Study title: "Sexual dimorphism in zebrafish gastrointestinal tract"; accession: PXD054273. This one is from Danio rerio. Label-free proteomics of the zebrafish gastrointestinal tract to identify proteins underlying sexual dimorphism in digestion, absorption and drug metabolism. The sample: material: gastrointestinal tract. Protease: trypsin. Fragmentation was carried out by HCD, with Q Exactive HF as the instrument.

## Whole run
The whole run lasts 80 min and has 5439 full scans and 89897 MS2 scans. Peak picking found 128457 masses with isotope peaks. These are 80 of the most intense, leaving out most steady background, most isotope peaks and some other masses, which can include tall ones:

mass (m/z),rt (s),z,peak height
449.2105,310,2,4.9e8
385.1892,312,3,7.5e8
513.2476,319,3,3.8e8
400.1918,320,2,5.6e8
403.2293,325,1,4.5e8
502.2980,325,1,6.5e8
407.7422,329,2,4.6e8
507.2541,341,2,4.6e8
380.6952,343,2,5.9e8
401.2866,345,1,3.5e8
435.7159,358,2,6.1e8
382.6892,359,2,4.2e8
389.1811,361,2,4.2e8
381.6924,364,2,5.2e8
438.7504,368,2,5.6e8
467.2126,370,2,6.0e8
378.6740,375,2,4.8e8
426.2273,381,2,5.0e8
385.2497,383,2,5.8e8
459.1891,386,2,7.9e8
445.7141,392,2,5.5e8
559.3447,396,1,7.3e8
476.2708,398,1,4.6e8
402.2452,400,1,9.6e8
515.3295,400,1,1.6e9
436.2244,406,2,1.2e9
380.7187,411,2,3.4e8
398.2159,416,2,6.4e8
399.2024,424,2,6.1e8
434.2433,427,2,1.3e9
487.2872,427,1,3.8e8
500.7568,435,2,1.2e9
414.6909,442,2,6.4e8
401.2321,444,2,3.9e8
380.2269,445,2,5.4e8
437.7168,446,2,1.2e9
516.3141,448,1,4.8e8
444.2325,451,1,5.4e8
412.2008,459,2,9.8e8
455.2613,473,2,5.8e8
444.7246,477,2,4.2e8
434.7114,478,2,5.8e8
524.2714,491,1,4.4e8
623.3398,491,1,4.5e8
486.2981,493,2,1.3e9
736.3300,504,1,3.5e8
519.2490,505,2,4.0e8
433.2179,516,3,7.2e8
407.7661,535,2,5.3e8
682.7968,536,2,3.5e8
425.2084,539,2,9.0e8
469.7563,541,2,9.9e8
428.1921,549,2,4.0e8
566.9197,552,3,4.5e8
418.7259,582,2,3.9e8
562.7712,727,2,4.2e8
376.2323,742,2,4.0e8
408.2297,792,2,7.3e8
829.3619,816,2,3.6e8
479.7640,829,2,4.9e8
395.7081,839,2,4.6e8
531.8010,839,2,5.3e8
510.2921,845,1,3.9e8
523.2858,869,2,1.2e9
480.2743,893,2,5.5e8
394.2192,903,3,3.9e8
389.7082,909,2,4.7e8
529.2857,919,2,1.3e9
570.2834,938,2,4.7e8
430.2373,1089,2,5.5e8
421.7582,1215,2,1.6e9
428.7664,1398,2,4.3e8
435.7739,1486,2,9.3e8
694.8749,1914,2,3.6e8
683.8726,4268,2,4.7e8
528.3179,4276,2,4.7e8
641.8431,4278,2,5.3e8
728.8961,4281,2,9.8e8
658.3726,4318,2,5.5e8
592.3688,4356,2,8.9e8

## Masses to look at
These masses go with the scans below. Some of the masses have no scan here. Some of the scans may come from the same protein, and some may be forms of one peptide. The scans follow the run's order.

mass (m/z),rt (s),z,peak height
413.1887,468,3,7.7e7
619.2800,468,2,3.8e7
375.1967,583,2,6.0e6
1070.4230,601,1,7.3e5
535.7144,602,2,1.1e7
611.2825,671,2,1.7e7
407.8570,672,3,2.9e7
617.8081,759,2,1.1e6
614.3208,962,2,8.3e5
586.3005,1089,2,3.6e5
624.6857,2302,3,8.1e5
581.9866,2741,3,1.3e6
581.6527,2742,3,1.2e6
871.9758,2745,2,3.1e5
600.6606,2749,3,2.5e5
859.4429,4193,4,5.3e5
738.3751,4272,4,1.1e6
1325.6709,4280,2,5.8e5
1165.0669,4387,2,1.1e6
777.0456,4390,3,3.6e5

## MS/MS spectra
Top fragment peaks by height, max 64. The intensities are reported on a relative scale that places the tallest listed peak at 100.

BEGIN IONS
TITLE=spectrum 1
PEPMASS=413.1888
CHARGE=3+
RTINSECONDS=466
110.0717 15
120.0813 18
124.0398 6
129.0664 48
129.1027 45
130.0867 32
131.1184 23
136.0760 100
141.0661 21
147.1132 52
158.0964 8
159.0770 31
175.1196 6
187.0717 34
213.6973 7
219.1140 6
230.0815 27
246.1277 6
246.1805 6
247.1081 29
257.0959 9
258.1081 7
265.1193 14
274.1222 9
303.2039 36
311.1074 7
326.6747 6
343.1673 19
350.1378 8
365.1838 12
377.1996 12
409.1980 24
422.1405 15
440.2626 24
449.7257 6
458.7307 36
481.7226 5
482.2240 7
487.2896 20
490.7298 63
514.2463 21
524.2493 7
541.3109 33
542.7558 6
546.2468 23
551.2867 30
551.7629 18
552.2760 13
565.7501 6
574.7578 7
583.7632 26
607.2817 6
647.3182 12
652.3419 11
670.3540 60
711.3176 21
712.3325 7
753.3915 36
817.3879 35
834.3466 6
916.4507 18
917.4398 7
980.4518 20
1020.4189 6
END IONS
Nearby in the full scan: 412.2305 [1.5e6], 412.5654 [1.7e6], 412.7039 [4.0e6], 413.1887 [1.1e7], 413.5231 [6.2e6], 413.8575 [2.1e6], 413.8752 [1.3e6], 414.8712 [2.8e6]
Suggested sequence: AGEYM(+15.99)ETHGVK
P(correct): 0.99
Annotated peaks:
147.11: y1
246.18: y2
303.20: y3
440.26: y4
541.31: y5
670.35: y6
817.39: y7
409.20: y7^2
980.45: y8
490.73: y8^2
583.76: y10^2
129.07: b2
258.11: b3
129.10: y1-H2O
130.09: y1-NH3
652.34: y6-H2O
326.67: y6-H2O^2
753.39: y7-CH4SO
377.20: y7-CH4SO^2
916.45: y8-CH4SO
458.73: y8-CH4SO^2
481.72: y8-H2O^2
546.25: y9-H2O^2
551.76: y10-CH4SO^2
574.76: y10-H2O^2
159.08: int. GE-CO
187.07: int. GE
311.11: int. YM(+15.99)
350.14: int. GEY
110.07: imm. H
136.08: imm. Y

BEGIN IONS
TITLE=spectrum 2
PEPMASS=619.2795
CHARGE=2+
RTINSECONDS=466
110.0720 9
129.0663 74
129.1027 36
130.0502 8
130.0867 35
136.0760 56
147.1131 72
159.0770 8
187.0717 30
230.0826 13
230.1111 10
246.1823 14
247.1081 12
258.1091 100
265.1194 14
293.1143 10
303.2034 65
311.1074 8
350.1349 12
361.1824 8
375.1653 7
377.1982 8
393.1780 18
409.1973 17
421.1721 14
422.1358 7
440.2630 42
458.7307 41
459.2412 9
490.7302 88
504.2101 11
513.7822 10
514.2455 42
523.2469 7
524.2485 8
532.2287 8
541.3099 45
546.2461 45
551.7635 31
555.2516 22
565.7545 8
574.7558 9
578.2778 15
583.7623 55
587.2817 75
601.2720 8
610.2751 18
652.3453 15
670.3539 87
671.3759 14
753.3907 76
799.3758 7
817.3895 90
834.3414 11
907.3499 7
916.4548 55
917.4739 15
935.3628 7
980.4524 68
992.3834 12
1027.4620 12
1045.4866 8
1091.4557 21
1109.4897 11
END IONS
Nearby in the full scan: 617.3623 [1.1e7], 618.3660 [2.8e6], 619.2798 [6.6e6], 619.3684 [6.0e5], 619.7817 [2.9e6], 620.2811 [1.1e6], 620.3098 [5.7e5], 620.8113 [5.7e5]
Same neutral mass as scan 1, in a different charge state and at about the same time. The peaks in common include that scan's y4, y5, y6, y7, y7^2, y8, y8^2 and y10^2.
Suggested sequence: AGEYM(+15.99)ETHGVK
P(correct): 0.99
Annotated peaks:
147.11: y1
246.18: y2
303.20: y3
440.26: y4
541.31: y5
670.35: y6
817.39: y7
409.20: y7^2
980.45: y8
490.73: y8^2
1109.49: y9
555.25: y9^2
583.76: y10^2
129.07: b2
258.11: b3
421.17: b4
935.36: b8
992.38: b9
1091.46: b10
129.10: y1-H2O
130.09: y1-NH3
652.35: y6-H2O
753.39: y7-CH4SO
799.38: y7-H2O
377.20: y7-CH4SO^2
916.45: y8-CH4SO
458.73: y8-CH4SO^2
546.25: y9-H2O^2
551.76: y10-CH4SO^2
574.76: y10-H2O^2
504.21: b5-CH4SO
230.11: a3
393.18: a4
587.28: prec-CH4SO^2
610.28: prec-H2O^2
159.08: int. GE-CO
187.07: int. GE
265.12: int. EY-CO
293.11: int. EY
311.11: int. YM(+15.99)
350.13: int. GEY
110.07: imm. H
136.08: imm. Y

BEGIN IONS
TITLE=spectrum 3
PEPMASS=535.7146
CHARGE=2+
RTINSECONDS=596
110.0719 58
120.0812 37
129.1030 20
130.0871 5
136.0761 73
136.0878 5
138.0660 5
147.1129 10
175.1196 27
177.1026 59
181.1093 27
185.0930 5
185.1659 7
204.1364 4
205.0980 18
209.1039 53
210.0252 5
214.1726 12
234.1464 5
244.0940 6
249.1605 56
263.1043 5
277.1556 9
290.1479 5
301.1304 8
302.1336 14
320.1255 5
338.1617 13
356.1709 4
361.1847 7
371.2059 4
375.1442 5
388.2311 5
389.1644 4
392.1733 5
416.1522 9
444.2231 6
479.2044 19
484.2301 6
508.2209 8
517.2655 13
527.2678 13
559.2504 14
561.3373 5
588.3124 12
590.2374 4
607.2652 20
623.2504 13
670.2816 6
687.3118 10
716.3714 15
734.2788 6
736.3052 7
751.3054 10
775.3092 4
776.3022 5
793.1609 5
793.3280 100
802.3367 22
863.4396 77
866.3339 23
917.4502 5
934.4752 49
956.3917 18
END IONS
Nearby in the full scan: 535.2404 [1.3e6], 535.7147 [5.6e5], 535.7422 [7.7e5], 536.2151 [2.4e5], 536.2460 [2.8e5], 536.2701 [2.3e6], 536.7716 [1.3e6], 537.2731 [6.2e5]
Suggested sequence: GFDQDM(+15.99)ADR
P(correct): 0.99
Annotated peaks:
175.12: y1
290.15: y2
361.18: y3
508.22: y4
623.25: y5
751.31: y6
866.33: y7
205.10: b2
320.13: b3
444.22: y4-CH4SO
559.25: y5-CH4SO
687.31: y6-CH4SO
734.28: y6-NH3
802.34: y7-CH4SO
177.10: a2
120.08: imm. F
Probably mixed in: HAFQAEVNR (2+, m/z 536.27): b2 209.10, b3 356.17, y3 388.23, b4 484.23, y5 588.31, y6 716.37, y7 863.44, y8 934.48

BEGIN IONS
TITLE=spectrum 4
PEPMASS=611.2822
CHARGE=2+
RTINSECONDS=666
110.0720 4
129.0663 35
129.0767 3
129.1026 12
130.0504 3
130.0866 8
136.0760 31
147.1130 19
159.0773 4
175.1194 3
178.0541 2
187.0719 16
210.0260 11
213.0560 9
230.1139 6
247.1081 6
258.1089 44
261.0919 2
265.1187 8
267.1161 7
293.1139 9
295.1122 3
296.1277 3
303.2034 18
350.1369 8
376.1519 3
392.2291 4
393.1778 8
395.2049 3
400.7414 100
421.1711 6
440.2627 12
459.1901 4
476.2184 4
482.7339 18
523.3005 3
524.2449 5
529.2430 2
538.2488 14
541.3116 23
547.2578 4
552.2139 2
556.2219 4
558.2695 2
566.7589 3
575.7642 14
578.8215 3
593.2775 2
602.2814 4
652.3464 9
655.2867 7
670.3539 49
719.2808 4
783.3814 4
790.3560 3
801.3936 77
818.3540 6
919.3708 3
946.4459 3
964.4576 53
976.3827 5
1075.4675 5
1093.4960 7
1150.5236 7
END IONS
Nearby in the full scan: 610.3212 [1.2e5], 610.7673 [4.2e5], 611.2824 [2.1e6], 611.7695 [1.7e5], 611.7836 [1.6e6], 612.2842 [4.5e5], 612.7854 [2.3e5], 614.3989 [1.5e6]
Relative to scan 2, this peptide measures about 15.99 Da lighter. The peaks in common include scan 2's b2, b3, b4, y1, y3, y4, y5 and y6. Moved by the same mass, divided by the ion's charge: scan 2's b8 to 919.37, b9 to 976.38, y7 to 801.39, y8 to 964.46, y8^2 to 482.73.
Suggested sequence: AGEYMETHGVK
P(correct): 0.99
Annotated peaks:
147.11: y1
303.20: y3
440.26: y4
541.31: y5
670.35: y6
801.39: y7
964.46: y8
482.73: y8^2
1093.50: y9
547.26: y9^2
1150.52: y10
575.76: y10^2
129.07: b2
258.11: b3
421.17: b4
552.21: b5
919.37: b8
976.38: b9
129.10: y1-H2O
130.09: y1-NH3
523.30: y5-H2O
652.35: y6-H2O
783.38: y7-H2O
946.45: y8-H2O
538.25: y9-H2O^2
566.76: y10-H2O^2
230.11: a3
393.18: a4
602.28: prec-H2O^2
159.08: int. GE-CO
187.07: int. GE
261.09: int. ME
265.12: int. EY-CO
267.12: int. YM-CO
293.11: int. EY
295.11: int. YM
350.14: int. GEY
395.20: int. THGV
110.07: imm. H
136.08: imm. Y

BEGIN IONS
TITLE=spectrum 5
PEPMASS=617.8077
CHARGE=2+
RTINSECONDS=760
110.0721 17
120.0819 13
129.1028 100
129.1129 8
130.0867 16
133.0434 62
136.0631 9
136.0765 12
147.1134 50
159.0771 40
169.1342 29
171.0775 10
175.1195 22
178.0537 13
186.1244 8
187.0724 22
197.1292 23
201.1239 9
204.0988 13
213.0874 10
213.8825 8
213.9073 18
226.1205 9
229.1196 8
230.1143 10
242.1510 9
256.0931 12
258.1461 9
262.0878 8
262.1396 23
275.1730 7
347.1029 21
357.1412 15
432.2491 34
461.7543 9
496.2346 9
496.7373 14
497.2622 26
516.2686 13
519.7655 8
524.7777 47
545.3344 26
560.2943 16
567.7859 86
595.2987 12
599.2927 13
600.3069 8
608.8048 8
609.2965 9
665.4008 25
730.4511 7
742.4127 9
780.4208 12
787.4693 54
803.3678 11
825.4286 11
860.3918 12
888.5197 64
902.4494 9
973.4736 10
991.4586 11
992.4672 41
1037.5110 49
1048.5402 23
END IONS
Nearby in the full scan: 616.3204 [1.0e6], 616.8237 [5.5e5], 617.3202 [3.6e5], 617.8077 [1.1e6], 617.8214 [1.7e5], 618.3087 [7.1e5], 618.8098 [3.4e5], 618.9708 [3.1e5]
Suggested sequence: DAC(+57.02)TGK(+57.02)IGLDK
P(correct): 0.90
Annotated peaks:
147.11: y1
262.14: y2
432.25: y4
545.33: y5
730.45: y6
787.47: y7
888.52: y8
1048.54: y9
524.78: y9^2
560.29: y10^2
187.07: b2
347.10: b3
803.37: b7
860.39: b8
973.47: b9
129.10: y1-H2O
130.09: y1-NH3
516.27: y9-NH3^2
159.08: a2
608.80: prec-H2O^2
609.30: prec-NH3^2
133.04: imm. C(cam)

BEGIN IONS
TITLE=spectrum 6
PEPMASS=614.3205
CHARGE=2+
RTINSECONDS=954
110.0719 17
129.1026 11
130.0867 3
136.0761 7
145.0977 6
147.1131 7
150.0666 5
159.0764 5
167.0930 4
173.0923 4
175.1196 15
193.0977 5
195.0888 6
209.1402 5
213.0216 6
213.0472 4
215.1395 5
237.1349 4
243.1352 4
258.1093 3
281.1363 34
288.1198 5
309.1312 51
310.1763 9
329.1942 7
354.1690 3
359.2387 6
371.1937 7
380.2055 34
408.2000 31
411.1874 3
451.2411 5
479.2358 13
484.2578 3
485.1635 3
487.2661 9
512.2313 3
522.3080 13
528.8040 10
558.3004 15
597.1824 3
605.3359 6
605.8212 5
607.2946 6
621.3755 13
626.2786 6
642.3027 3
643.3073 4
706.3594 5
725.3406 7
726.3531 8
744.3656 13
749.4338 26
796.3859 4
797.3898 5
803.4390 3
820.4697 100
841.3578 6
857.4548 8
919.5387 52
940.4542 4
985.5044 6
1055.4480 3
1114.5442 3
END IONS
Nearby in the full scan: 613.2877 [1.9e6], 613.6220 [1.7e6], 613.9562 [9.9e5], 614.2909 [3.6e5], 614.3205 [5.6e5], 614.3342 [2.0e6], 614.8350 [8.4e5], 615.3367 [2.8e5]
Suggested sequence: IEQLE(+57.02)AGTPGR
P(correct): 0.90
Annotated peaks:
175.12: y1
329.19: y3
487.27: y5
558.30: y6
744.37: y7
857.45: y8
985.50: y9
1114.54: y10
243.14: b2
371.19: b3
726.35: y7-H2O
484.26: y9-H2O^2
354.17: b3-NH3
215.14: a2

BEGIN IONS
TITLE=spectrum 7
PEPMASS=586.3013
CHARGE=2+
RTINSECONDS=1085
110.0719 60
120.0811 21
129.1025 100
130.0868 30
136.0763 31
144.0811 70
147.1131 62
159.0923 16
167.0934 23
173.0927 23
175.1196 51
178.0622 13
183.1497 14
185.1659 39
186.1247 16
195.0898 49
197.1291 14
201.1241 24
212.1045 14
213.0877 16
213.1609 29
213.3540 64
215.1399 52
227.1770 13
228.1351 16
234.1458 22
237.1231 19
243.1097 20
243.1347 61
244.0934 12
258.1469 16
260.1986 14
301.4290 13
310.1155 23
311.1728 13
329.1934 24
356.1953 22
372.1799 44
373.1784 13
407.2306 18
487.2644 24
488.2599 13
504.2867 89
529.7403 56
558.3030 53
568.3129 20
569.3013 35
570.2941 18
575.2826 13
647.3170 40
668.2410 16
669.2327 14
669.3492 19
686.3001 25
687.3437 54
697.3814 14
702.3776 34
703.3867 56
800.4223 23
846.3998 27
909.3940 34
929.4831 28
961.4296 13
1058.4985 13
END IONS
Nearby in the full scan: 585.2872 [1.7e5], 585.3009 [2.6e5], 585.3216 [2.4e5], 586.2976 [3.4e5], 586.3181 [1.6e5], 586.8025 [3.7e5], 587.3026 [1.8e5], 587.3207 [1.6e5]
Against scan 6, this peptide measures about 56.04 Da lighter. The peaks in common include scan 6's b2, y1, y3, y5 and y6. Moved by the same mass: that scan's y9 to 929.48, y10 to 1058.50.
Suggested sequence: IEQ(+0.98)LEAGTPGR
P(correct): 0.99
Annotated peaks:
175.12: y1
329.19: y3
487.26: y5
558.30: y6
687.34: y7
800.42: y8
929.48: y9
1058.50: y10
243.13: b2
372.18: b3
215.14: a2

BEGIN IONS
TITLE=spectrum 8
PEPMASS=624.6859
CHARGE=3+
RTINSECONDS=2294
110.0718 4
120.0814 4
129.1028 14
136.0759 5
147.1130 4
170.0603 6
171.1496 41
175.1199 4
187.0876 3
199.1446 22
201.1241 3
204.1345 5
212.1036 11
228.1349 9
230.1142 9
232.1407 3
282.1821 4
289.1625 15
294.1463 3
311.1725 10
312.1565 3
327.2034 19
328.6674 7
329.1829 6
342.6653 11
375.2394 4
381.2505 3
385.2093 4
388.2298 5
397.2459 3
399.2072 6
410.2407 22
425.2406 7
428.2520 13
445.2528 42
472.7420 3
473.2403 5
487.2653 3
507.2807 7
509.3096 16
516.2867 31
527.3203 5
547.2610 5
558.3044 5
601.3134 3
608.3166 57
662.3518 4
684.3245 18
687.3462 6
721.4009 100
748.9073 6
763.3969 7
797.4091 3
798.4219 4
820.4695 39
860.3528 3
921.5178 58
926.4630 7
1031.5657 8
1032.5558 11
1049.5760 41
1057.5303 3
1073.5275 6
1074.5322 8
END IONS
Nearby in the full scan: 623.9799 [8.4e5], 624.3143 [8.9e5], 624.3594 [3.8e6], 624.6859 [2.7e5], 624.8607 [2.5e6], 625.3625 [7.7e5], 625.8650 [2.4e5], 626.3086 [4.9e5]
Suggested sequence: KFVPTKIEQLEAGTPGR selected as M+1
P(correct): 0.98
Annotated peaks:
175.12: y1
232.14: y2
487.27: y5
558.30: y6
687.35: y7
1057.53: y10
748.91: y14^2
375.24: b3
721.40: b13^2
820.47: b15^2
228.13: b4-NH3^2
212.10: int. AGT-H2O
230.11: int. AGT
327.20: int. PTK
120.08: imm. F

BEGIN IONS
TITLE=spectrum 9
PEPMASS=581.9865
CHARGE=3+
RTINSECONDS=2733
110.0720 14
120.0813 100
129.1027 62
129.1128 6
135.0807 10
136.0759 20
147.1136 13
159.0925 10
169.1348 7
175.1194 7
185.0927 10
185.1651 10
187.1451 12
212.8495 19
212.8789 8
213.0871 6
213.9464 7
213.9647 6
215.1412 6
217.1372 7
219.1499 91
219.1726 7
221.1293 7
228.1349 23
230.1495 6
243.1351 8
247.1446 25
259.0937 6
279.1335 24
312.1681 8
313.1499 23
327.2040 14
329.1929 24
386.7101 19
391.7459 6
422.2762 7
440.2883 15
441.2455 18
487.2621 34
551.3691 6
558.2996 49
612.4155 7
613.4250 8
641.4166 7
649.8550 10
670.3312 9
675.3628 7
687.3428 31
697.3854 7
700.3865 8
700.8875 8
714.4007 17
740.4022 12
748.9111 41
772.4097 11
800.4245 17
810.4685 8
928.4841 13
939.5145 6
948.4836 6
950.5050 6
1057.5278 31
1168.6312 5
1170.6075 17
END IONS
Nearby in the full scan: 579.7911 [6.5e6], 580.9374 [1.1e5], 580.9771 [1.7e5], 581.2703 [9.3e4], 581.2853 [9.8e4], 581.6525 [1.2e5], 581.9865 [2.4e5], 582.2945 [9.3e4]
Suggested sequence: FVPTKIEQLEAGTPGR selected as M+1
P(correct): 0.99
Annotated peaks:
175.12: y1
329.19: y3
487.26: y5
558.30: y6
687.34: y7
800.42: y8
928.48: y9
1057.53: y10
1170.61: y11
649.86: y12^2
700.39: y13^2
748.91: y14^2
247.14: b2
312.17: y3-NH3
740.40: y14-NH3^2
1168.63: b10-NH3
219.15: a2
215.14: int. IE-CO
230.15: int. TK
243.14: int. IE
313.15: int. GTPG
327.20: int. PTK
440.29: int. PTKI
697.39: int. PTKIEQ
120.08: imm. F
129.11: imm. R
700.89: y13^2 M+1

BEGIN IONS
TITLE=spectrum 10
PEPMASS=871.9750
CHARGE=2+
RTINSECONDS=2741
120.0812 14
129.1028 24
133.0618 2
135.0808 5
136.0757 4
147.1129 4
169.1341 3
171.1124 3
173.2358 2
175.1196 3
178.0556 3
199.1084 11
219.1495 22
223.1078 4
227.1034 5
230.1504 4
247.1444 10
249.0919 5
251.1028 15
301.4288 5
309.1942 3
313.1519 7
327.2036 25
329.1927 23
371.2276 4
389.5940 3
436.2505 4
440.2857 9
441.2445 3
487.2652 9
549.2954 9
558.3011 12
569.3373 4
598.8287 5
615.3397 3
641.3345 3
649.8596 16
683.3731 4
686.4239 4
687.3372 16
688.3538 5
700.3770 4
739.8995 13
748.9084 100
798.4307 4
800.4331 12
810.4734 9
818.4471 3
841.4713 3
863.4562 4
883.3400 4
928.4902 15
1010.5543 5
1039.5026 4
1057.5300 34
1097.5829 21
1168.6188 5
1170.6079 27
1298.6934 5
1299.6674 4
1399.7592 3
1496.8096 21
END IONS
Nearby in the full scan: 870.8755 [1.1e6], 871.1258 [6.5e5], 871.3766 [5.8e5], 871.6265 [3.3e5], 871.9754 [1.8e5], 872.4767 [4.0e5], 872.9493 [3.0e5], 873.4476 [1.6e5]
Compared with scan 6, the neutral mass is about 515.31 Da heavier. Recurring here: that scan's y1, y3, y5 and y6.
Suggested sequence: FVPTKIEQLEAGTPGR
P(correct): 0.99
Annotated peaks:
175.12: y1
329.19: y3
487.27: y5
558.30: y6
687.34: y7
800.43: y8
928.49: y9
1057.53: y10
1170.61: y11
1298.69: y12
649.86: y12^2
1399.76: y13
700.38: y13^2
1496.81: y14
748.91: y14^2
798.43: y15^2
247.14: b2
686.42: b6
1039.50: y10-H2O
641.33: y12-NH3^2
739.90: y14-H2O^2
1168.62: b10-NH3
219.15: a2
863.46: prec-NH3^2
171.11: int. PT-CO
199.11: int. PT
230.15: int. TK
309.19: int. PTK-H2O
313.15: int. GTPG
327.20: int. PTK
371.23: int. KIE
440.29: int. PTKI
120.08: imm. F

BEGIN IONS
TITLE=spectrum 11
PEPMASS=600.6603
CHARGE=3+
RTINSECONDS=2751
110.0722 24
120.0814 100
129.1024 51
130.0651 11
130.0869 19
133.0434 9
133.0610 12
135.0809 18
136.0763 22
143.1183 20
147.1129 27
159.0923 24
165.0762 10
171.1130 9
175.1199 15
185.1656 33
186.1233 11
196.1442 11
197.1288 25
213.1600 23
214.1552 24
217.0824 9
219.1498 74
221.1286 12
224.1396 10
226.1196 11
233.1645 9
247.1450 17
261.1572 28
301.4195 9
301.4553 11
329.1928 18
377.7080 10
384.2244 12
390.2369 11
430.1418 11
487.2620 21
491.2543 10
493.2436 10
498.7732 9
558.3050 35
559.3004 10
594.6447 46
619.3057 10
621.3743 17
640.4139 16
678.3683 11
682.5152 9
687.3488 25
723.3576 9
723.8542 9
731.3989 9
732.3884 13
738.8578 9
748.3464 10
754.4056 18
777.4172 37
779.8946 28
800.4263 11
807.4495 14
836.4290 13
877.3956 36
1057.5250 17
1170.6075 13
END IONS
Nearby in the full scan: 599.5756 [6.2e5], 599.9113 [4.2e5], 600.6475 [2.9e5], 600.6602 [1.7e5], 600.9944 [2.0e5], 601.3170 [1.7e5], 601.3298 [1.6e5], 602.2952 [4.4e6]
Compared with scan 10, the neutral mass is about 57.02 Da heavier. Recurring here: that scan's y1, y3, y5, y6, y7, y8, y10 and y11. Shifted by that mass, divided by the ion's charge: scan 10's y12^2 to 678.37, y14^2 to 777.42.
Suggested sequence: FVPTK(+57.02)IEQLEAGTPGR
P(correct): 0.90
Annotated peaks:
175.12: y1
329.19: y3
487.26: y5
558.31: y6
687.35: y7
800.43: y8
1057.53: y10
1170.61: y11
678.37: y12^2
777.42: y14^2
247.15: b2
219.15: a2
384.22: int. PTK(+57.02)
754.41: int. PTK(+57.02)IEQ
120.08: imm. F

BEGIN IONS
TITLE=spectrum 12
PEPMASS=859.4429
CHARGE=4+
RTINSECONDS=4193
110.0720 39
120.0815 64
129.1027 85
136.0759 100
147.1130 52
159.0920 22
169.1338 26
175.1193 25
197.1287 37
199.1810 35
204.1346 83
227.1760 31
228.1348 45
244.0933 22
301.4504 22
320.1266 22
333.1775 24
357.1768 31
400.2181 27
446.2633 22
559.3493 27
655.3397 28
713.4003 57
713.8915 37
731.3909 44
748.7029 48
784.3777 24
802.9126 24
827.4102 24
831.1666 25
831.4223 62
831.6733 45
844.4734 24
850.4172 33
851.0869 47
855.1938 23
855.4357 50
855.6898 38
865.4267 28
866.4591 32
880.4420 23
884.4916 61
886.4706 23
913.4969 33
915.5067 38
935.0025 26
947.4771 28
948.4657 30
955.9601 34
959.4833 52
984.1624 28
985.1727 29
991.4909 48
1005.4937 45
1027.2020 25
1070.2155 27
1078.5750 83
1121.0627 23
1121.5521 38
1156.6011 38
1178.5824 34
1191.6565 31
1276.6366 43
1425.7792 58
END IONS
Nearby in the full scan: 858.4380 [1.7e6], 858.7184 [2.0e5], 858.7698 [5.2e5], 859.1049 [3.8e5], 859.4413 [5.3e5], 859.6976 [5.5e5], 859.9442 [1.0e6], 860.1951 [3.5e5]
Suggested sequence: INEKN(+0.98)GKVPVNDEEQTNVPHIYAIGDILEGK
P(correct): 0.90
Also possible: INEKNGKVPVN(+0.98)DEEQTNVPHIYAIGDILEGK 0.05
Annotated peaks, assuming the first:
147.11: y1
204.13: y2
333.18: y3
446.26: y4
559.35: y5
731.39: y7
844.47: y8
915.51: y9
1078.58: y10
1191.66: y11
1425.78: y13
713.40: y13^2
1121.06: y20^2
851.09: y23^3
984.16: y27^3
831.17: y30^4
228.13: b2
357.18: b3
884.49: b8
655.34: b12^2
784.38: b14^2
955.96: b17^2
1005.49: b18^2
748.70: b20^3
959.48: b26^3
129.10: y1-H2O
866.46: b8-H2O
855.19: prec-NH3^4
169.13: int. VP-CO
197.13: int. VP
199.18: int. IL-CO
227.18: int. IL
244.09: int. NE
400.22: int. N(+0.98)GKV
110.07: imm. H
136.08: imm. Y
831.42: y30^4 M+1
831.67: y30^4 M+2

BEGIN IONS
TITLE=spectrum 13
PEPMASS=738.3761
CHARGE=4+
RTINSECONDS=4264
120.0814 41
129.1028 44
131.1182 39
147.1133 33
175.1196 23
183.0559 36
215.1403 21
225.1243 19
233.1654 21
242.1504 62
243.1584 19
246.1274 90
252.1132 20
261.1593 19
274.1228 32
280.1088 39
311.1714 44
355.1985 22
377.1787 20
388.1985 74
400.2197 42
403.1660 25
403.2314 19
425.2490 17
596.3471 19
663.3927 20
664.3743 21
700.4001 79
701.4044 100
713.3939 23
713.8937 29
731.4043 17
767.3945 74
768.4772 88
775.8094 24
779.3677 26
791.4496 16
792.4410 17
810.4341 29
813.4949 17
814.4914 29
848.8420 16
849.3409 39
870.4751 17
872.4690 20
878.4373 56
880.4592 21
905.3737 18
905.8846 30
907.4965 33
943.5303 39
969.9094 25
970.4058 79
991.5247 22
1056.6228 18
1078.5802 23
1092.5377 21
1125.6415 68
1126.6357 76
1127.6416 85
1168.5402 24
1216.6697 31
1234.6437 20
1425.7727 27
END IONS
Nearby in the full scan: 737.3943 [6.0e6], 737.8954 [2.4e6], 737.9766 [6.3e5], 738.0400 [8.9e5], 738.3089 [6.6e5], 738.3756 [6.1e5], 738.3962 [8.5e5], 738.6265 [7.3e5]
Compared with scan 12, this peptide measures about 484.27 Da lighter. Recurring here: scan 12's y1, y7, y10, y13 and y13^2. Moved by the same mass: scan 12's b8 to 400.22 (b4 here).
Suggested sequence: N(+0.98)GKVPVNDEEQTNVPHIYAIGDILEGK
P(correct): 0.85
Annotated peaks:
147.11: y1
731.40: y7
1078.58: y10
1425.77: y13
713.39: y13^2
870.48: y16^2
400.22: b4
596.35: b6
129.10: y1-H2O
713.89: y13^2 M+1

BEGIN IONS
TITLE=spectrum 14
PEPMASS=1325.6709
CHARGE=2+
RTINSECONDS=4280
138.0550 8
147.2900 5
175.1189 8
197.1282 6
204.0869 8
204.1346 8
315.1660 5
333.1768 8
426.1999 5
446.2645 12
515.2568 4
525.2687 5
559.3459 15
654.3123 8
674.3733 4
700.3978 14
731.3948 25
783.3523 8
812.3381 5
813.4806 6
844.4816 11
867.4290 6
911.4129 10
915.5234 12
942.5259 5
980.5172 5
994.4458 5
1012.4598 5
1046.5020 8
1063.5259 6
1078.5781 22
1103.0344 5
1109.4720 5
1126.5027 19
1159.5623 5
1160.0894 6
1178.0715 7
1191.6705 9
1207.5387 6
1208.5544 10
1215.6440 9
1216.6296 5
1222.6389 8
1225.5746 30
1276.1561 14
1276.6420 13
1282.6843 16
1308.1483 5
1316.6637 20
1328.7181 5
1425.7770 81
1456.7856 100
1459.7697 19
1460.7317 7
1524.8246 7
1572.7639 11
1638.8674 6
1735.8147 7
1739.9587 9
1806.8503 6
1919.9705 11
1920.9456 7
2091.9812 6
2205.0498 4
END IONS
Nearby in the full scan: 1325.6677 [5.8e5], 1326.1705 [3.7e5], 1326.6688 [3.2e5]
Compared with scan 13, this peptide measures about 300.15 Da lighter. The peaks in common include that scan's y7, y10 and y13.
Suggested sequence: VPVNDEEQTNVPHIYAIGDILEGK
P(correct): 0.99
Annotated peaks:
204.13: y2
333.18: y3
446.26: y4
559.35: y5
674.37: y6
731.39: y7
844.48: y8
915.52: y9
1078.58: y10
1191.67: y11
1328.72: y12
1425.78: y13
1524.82: y14
1638.87: y15
1739.96: y16
1063.53: y19^2
1178.07: y21^2
1276.16: y23^2
197.13: b2
525.27: b5
654.31: b6
783.35: b7
911.41: b8
1012.46: b9
1126.50: b10
1225.57: b11
1572.76: b14
1735.81: b15
1806.85: b16
1919.97: b17
2091.98: b19
1046.50: b19^2
2205.05: b20
1103.03: b20^2
315.17: y3-H2O
994.45: b9-H2O
1109.47: b10-NH3
1207.54: b11-H2O
1208.55: b11-NH3
1316.66: prec-H2O^2
426.20: int. PVND

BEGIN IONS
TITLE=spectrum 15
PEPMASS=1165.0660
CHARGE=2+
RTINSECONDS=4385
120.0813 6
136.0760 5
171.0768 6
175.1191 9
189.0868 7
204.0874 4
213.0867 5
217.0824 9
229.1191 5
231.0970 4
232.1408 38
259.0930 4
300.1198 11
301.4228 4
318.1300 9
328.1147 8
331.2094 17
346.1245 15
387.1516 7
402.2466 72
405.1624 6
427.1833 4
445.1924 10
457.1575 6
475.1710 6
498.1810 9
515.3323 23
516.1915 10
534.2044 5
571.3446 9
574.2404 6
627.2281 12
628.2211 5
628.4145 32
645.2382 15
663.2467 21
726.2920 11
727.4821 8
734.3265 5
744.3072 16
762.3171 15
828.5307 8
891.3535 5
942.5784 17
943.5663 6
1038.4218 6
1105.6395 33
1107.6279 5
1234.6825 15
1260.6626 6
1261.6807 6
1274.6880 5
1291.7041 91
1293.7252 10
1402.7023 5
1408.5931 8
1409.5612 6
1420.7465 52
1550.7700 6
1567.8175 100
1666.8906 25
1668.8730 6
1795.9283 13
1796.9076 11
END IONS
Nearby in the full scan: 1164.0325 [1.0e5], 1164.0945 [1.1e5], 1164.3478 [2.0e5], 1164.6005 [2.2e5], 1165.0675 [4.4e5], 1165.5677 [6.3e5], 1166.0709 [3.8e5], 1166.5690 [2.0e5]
Suggested sequence: STESEEVFEGEYNTVLIAVGR
P(correct): 0.99
Annotated peaks:
175.12: y1
232.14: y2
331.21: y3
402.25: y4
515.33: y5
628.41: y6
727.48: y7
828.53: y8
942.58: y9
1105.64: y10
1234.68: y11
1291.70: y12
1420.75: y13
1567.82: y14
1666.89: y15
1795.93: y16
189.09: b2
318.13: b3
405.16: b4
534.20: b5
663.25: b6
762.32: b7
1038.42: b9
171.08: b2-H2O
300.12: b3-H2O
387.15: b4-H2O
516.19: b5-H2O
645.24: b6-H2O
744.31: b7-H2O
734.33: a7
213.09: int. TE-H2O
217.08: int. ES
229.12: int. EV
231.10: int. TE
259.09: int. EE
328.11: int. ESE-H2O
346.12: int. ESE
445.19: int. SEEV
475.17: int. ESEE
120.08: imm. F
136.08: imm. Y

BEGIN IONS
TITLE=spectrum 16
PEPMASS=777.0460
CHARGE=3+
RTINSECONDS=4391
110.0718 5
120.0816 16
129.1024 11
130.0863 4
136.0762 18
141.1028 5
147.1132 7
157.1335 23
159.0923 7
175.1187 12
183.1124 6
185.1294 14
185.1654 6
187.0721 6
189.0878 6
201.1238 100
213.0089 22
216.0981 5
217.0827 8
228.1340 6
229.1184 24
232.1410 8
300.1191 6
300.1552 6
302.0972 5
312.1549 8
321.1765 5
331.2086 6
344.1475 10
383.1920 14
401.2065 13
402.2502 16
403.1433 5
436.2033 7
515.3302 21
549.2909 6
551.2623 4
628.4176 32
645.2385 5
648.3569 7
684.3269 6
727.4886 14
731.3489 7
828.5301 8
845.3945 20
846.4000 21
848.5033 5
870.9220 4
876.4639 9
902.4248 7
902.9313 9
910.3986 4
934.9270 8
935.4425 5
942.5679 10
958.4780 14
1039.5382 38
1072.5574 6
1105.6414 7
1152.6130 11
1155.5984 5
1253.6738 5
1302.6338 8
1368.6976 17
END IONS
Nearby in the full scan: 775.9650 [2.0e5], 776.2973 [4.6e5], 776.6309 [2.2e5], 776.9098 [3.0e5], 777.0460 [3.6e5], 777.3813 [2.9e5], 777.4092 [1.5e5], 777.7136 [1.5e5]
Same neutral mass as scan 15, in a different charge state and at about the same time. The peaks in common include scan 15's y3, y4, y5, y6, y7, y8, y9 and y10.
Suggested sequence: STESEEVFEGEYNTVLIAVGR
P(correct): 0.99
Annotated peaks:
175.12: y1
232.14: y2
331.21: y3
402.25: y4
515.33: y5
628.42: y6
727.49: y7
828.53: y8
942.57: y9
1105.64: y10
189.09: b2
300.12: b3-H2O
645.24: b6-H2O
228.13: int. AVG
120.08: imm. F
136.08: imm. Y

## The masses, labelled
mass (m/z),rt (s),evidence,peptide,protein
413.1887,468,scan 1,AGEYM(+15.99)ETHGVK,txnrd3
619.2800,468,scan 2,AGEYM(+15.99)ETHGVK,txnrd3
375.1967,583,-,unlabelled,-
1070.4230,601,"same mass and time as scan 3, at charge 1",GFDQDM(+15.99)ADR,txnrd3
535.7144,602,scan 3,GFDQDM(+15.99)ADR,txnrd3
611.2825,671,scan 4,AGEYMETHGVK,txnrd3
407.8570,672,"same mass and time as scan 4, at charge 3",AGEYMETHGVK,txnrd3
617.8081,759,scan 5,DAC(+57.02)TGK(+57.02)IGLDK,txnrd3
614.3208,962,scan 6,IEQLE(+57.02)AGTPGR,txnrd3
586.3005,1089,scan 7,IEQ(+0.98)LEAGTPGR,txnrd3
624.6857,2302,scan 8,KFVPTKIEQLEAGTPGR selected as M+1,txnrd3
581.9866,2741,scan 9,FVPTKIEQLEAGTPGR selected as M+1,txnrd3
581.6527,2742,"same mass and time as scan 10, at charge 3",FVPTKIEQLEAGTPGR,txnrd3
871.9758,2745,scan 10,FVPTKIEQLEAGTPGR,txnrd3
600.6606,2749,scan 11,FVPTK(+57.02)IEQLEAGTPGR,txnrd3
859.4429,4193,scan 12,INEKN(+0.98)GKVPVNDEEQTNVPHIYAIGDILEGK (site uncertain),txnrd3
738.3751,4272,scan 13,N(+0.98)GKVPVNDEEQTNVPHIYAIGDILEGK,txnrd3
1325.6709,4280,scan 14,VPVNDEEQTNVPHIYAIGDILEGK,txnrd3
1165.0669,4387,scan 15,STESEEVFEGEYNTVLIAVGR,txnrd3
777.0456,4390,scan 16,STESEEVFEGEYNTVLIAVGR,txnrd3

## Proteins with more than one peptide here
- Scans 1, 2, 3, 4, 5, 6, 7, 8, 9, 10, 11, 12, 13, 14, 15 and 16: 10 peptides of thioredoxin-disulfide reductase (NADPH) (txnrd3, A0A8M1PCD1). These scans cover residues 330-349, 353-369, 376-407 and 412-442 of its 602 residues.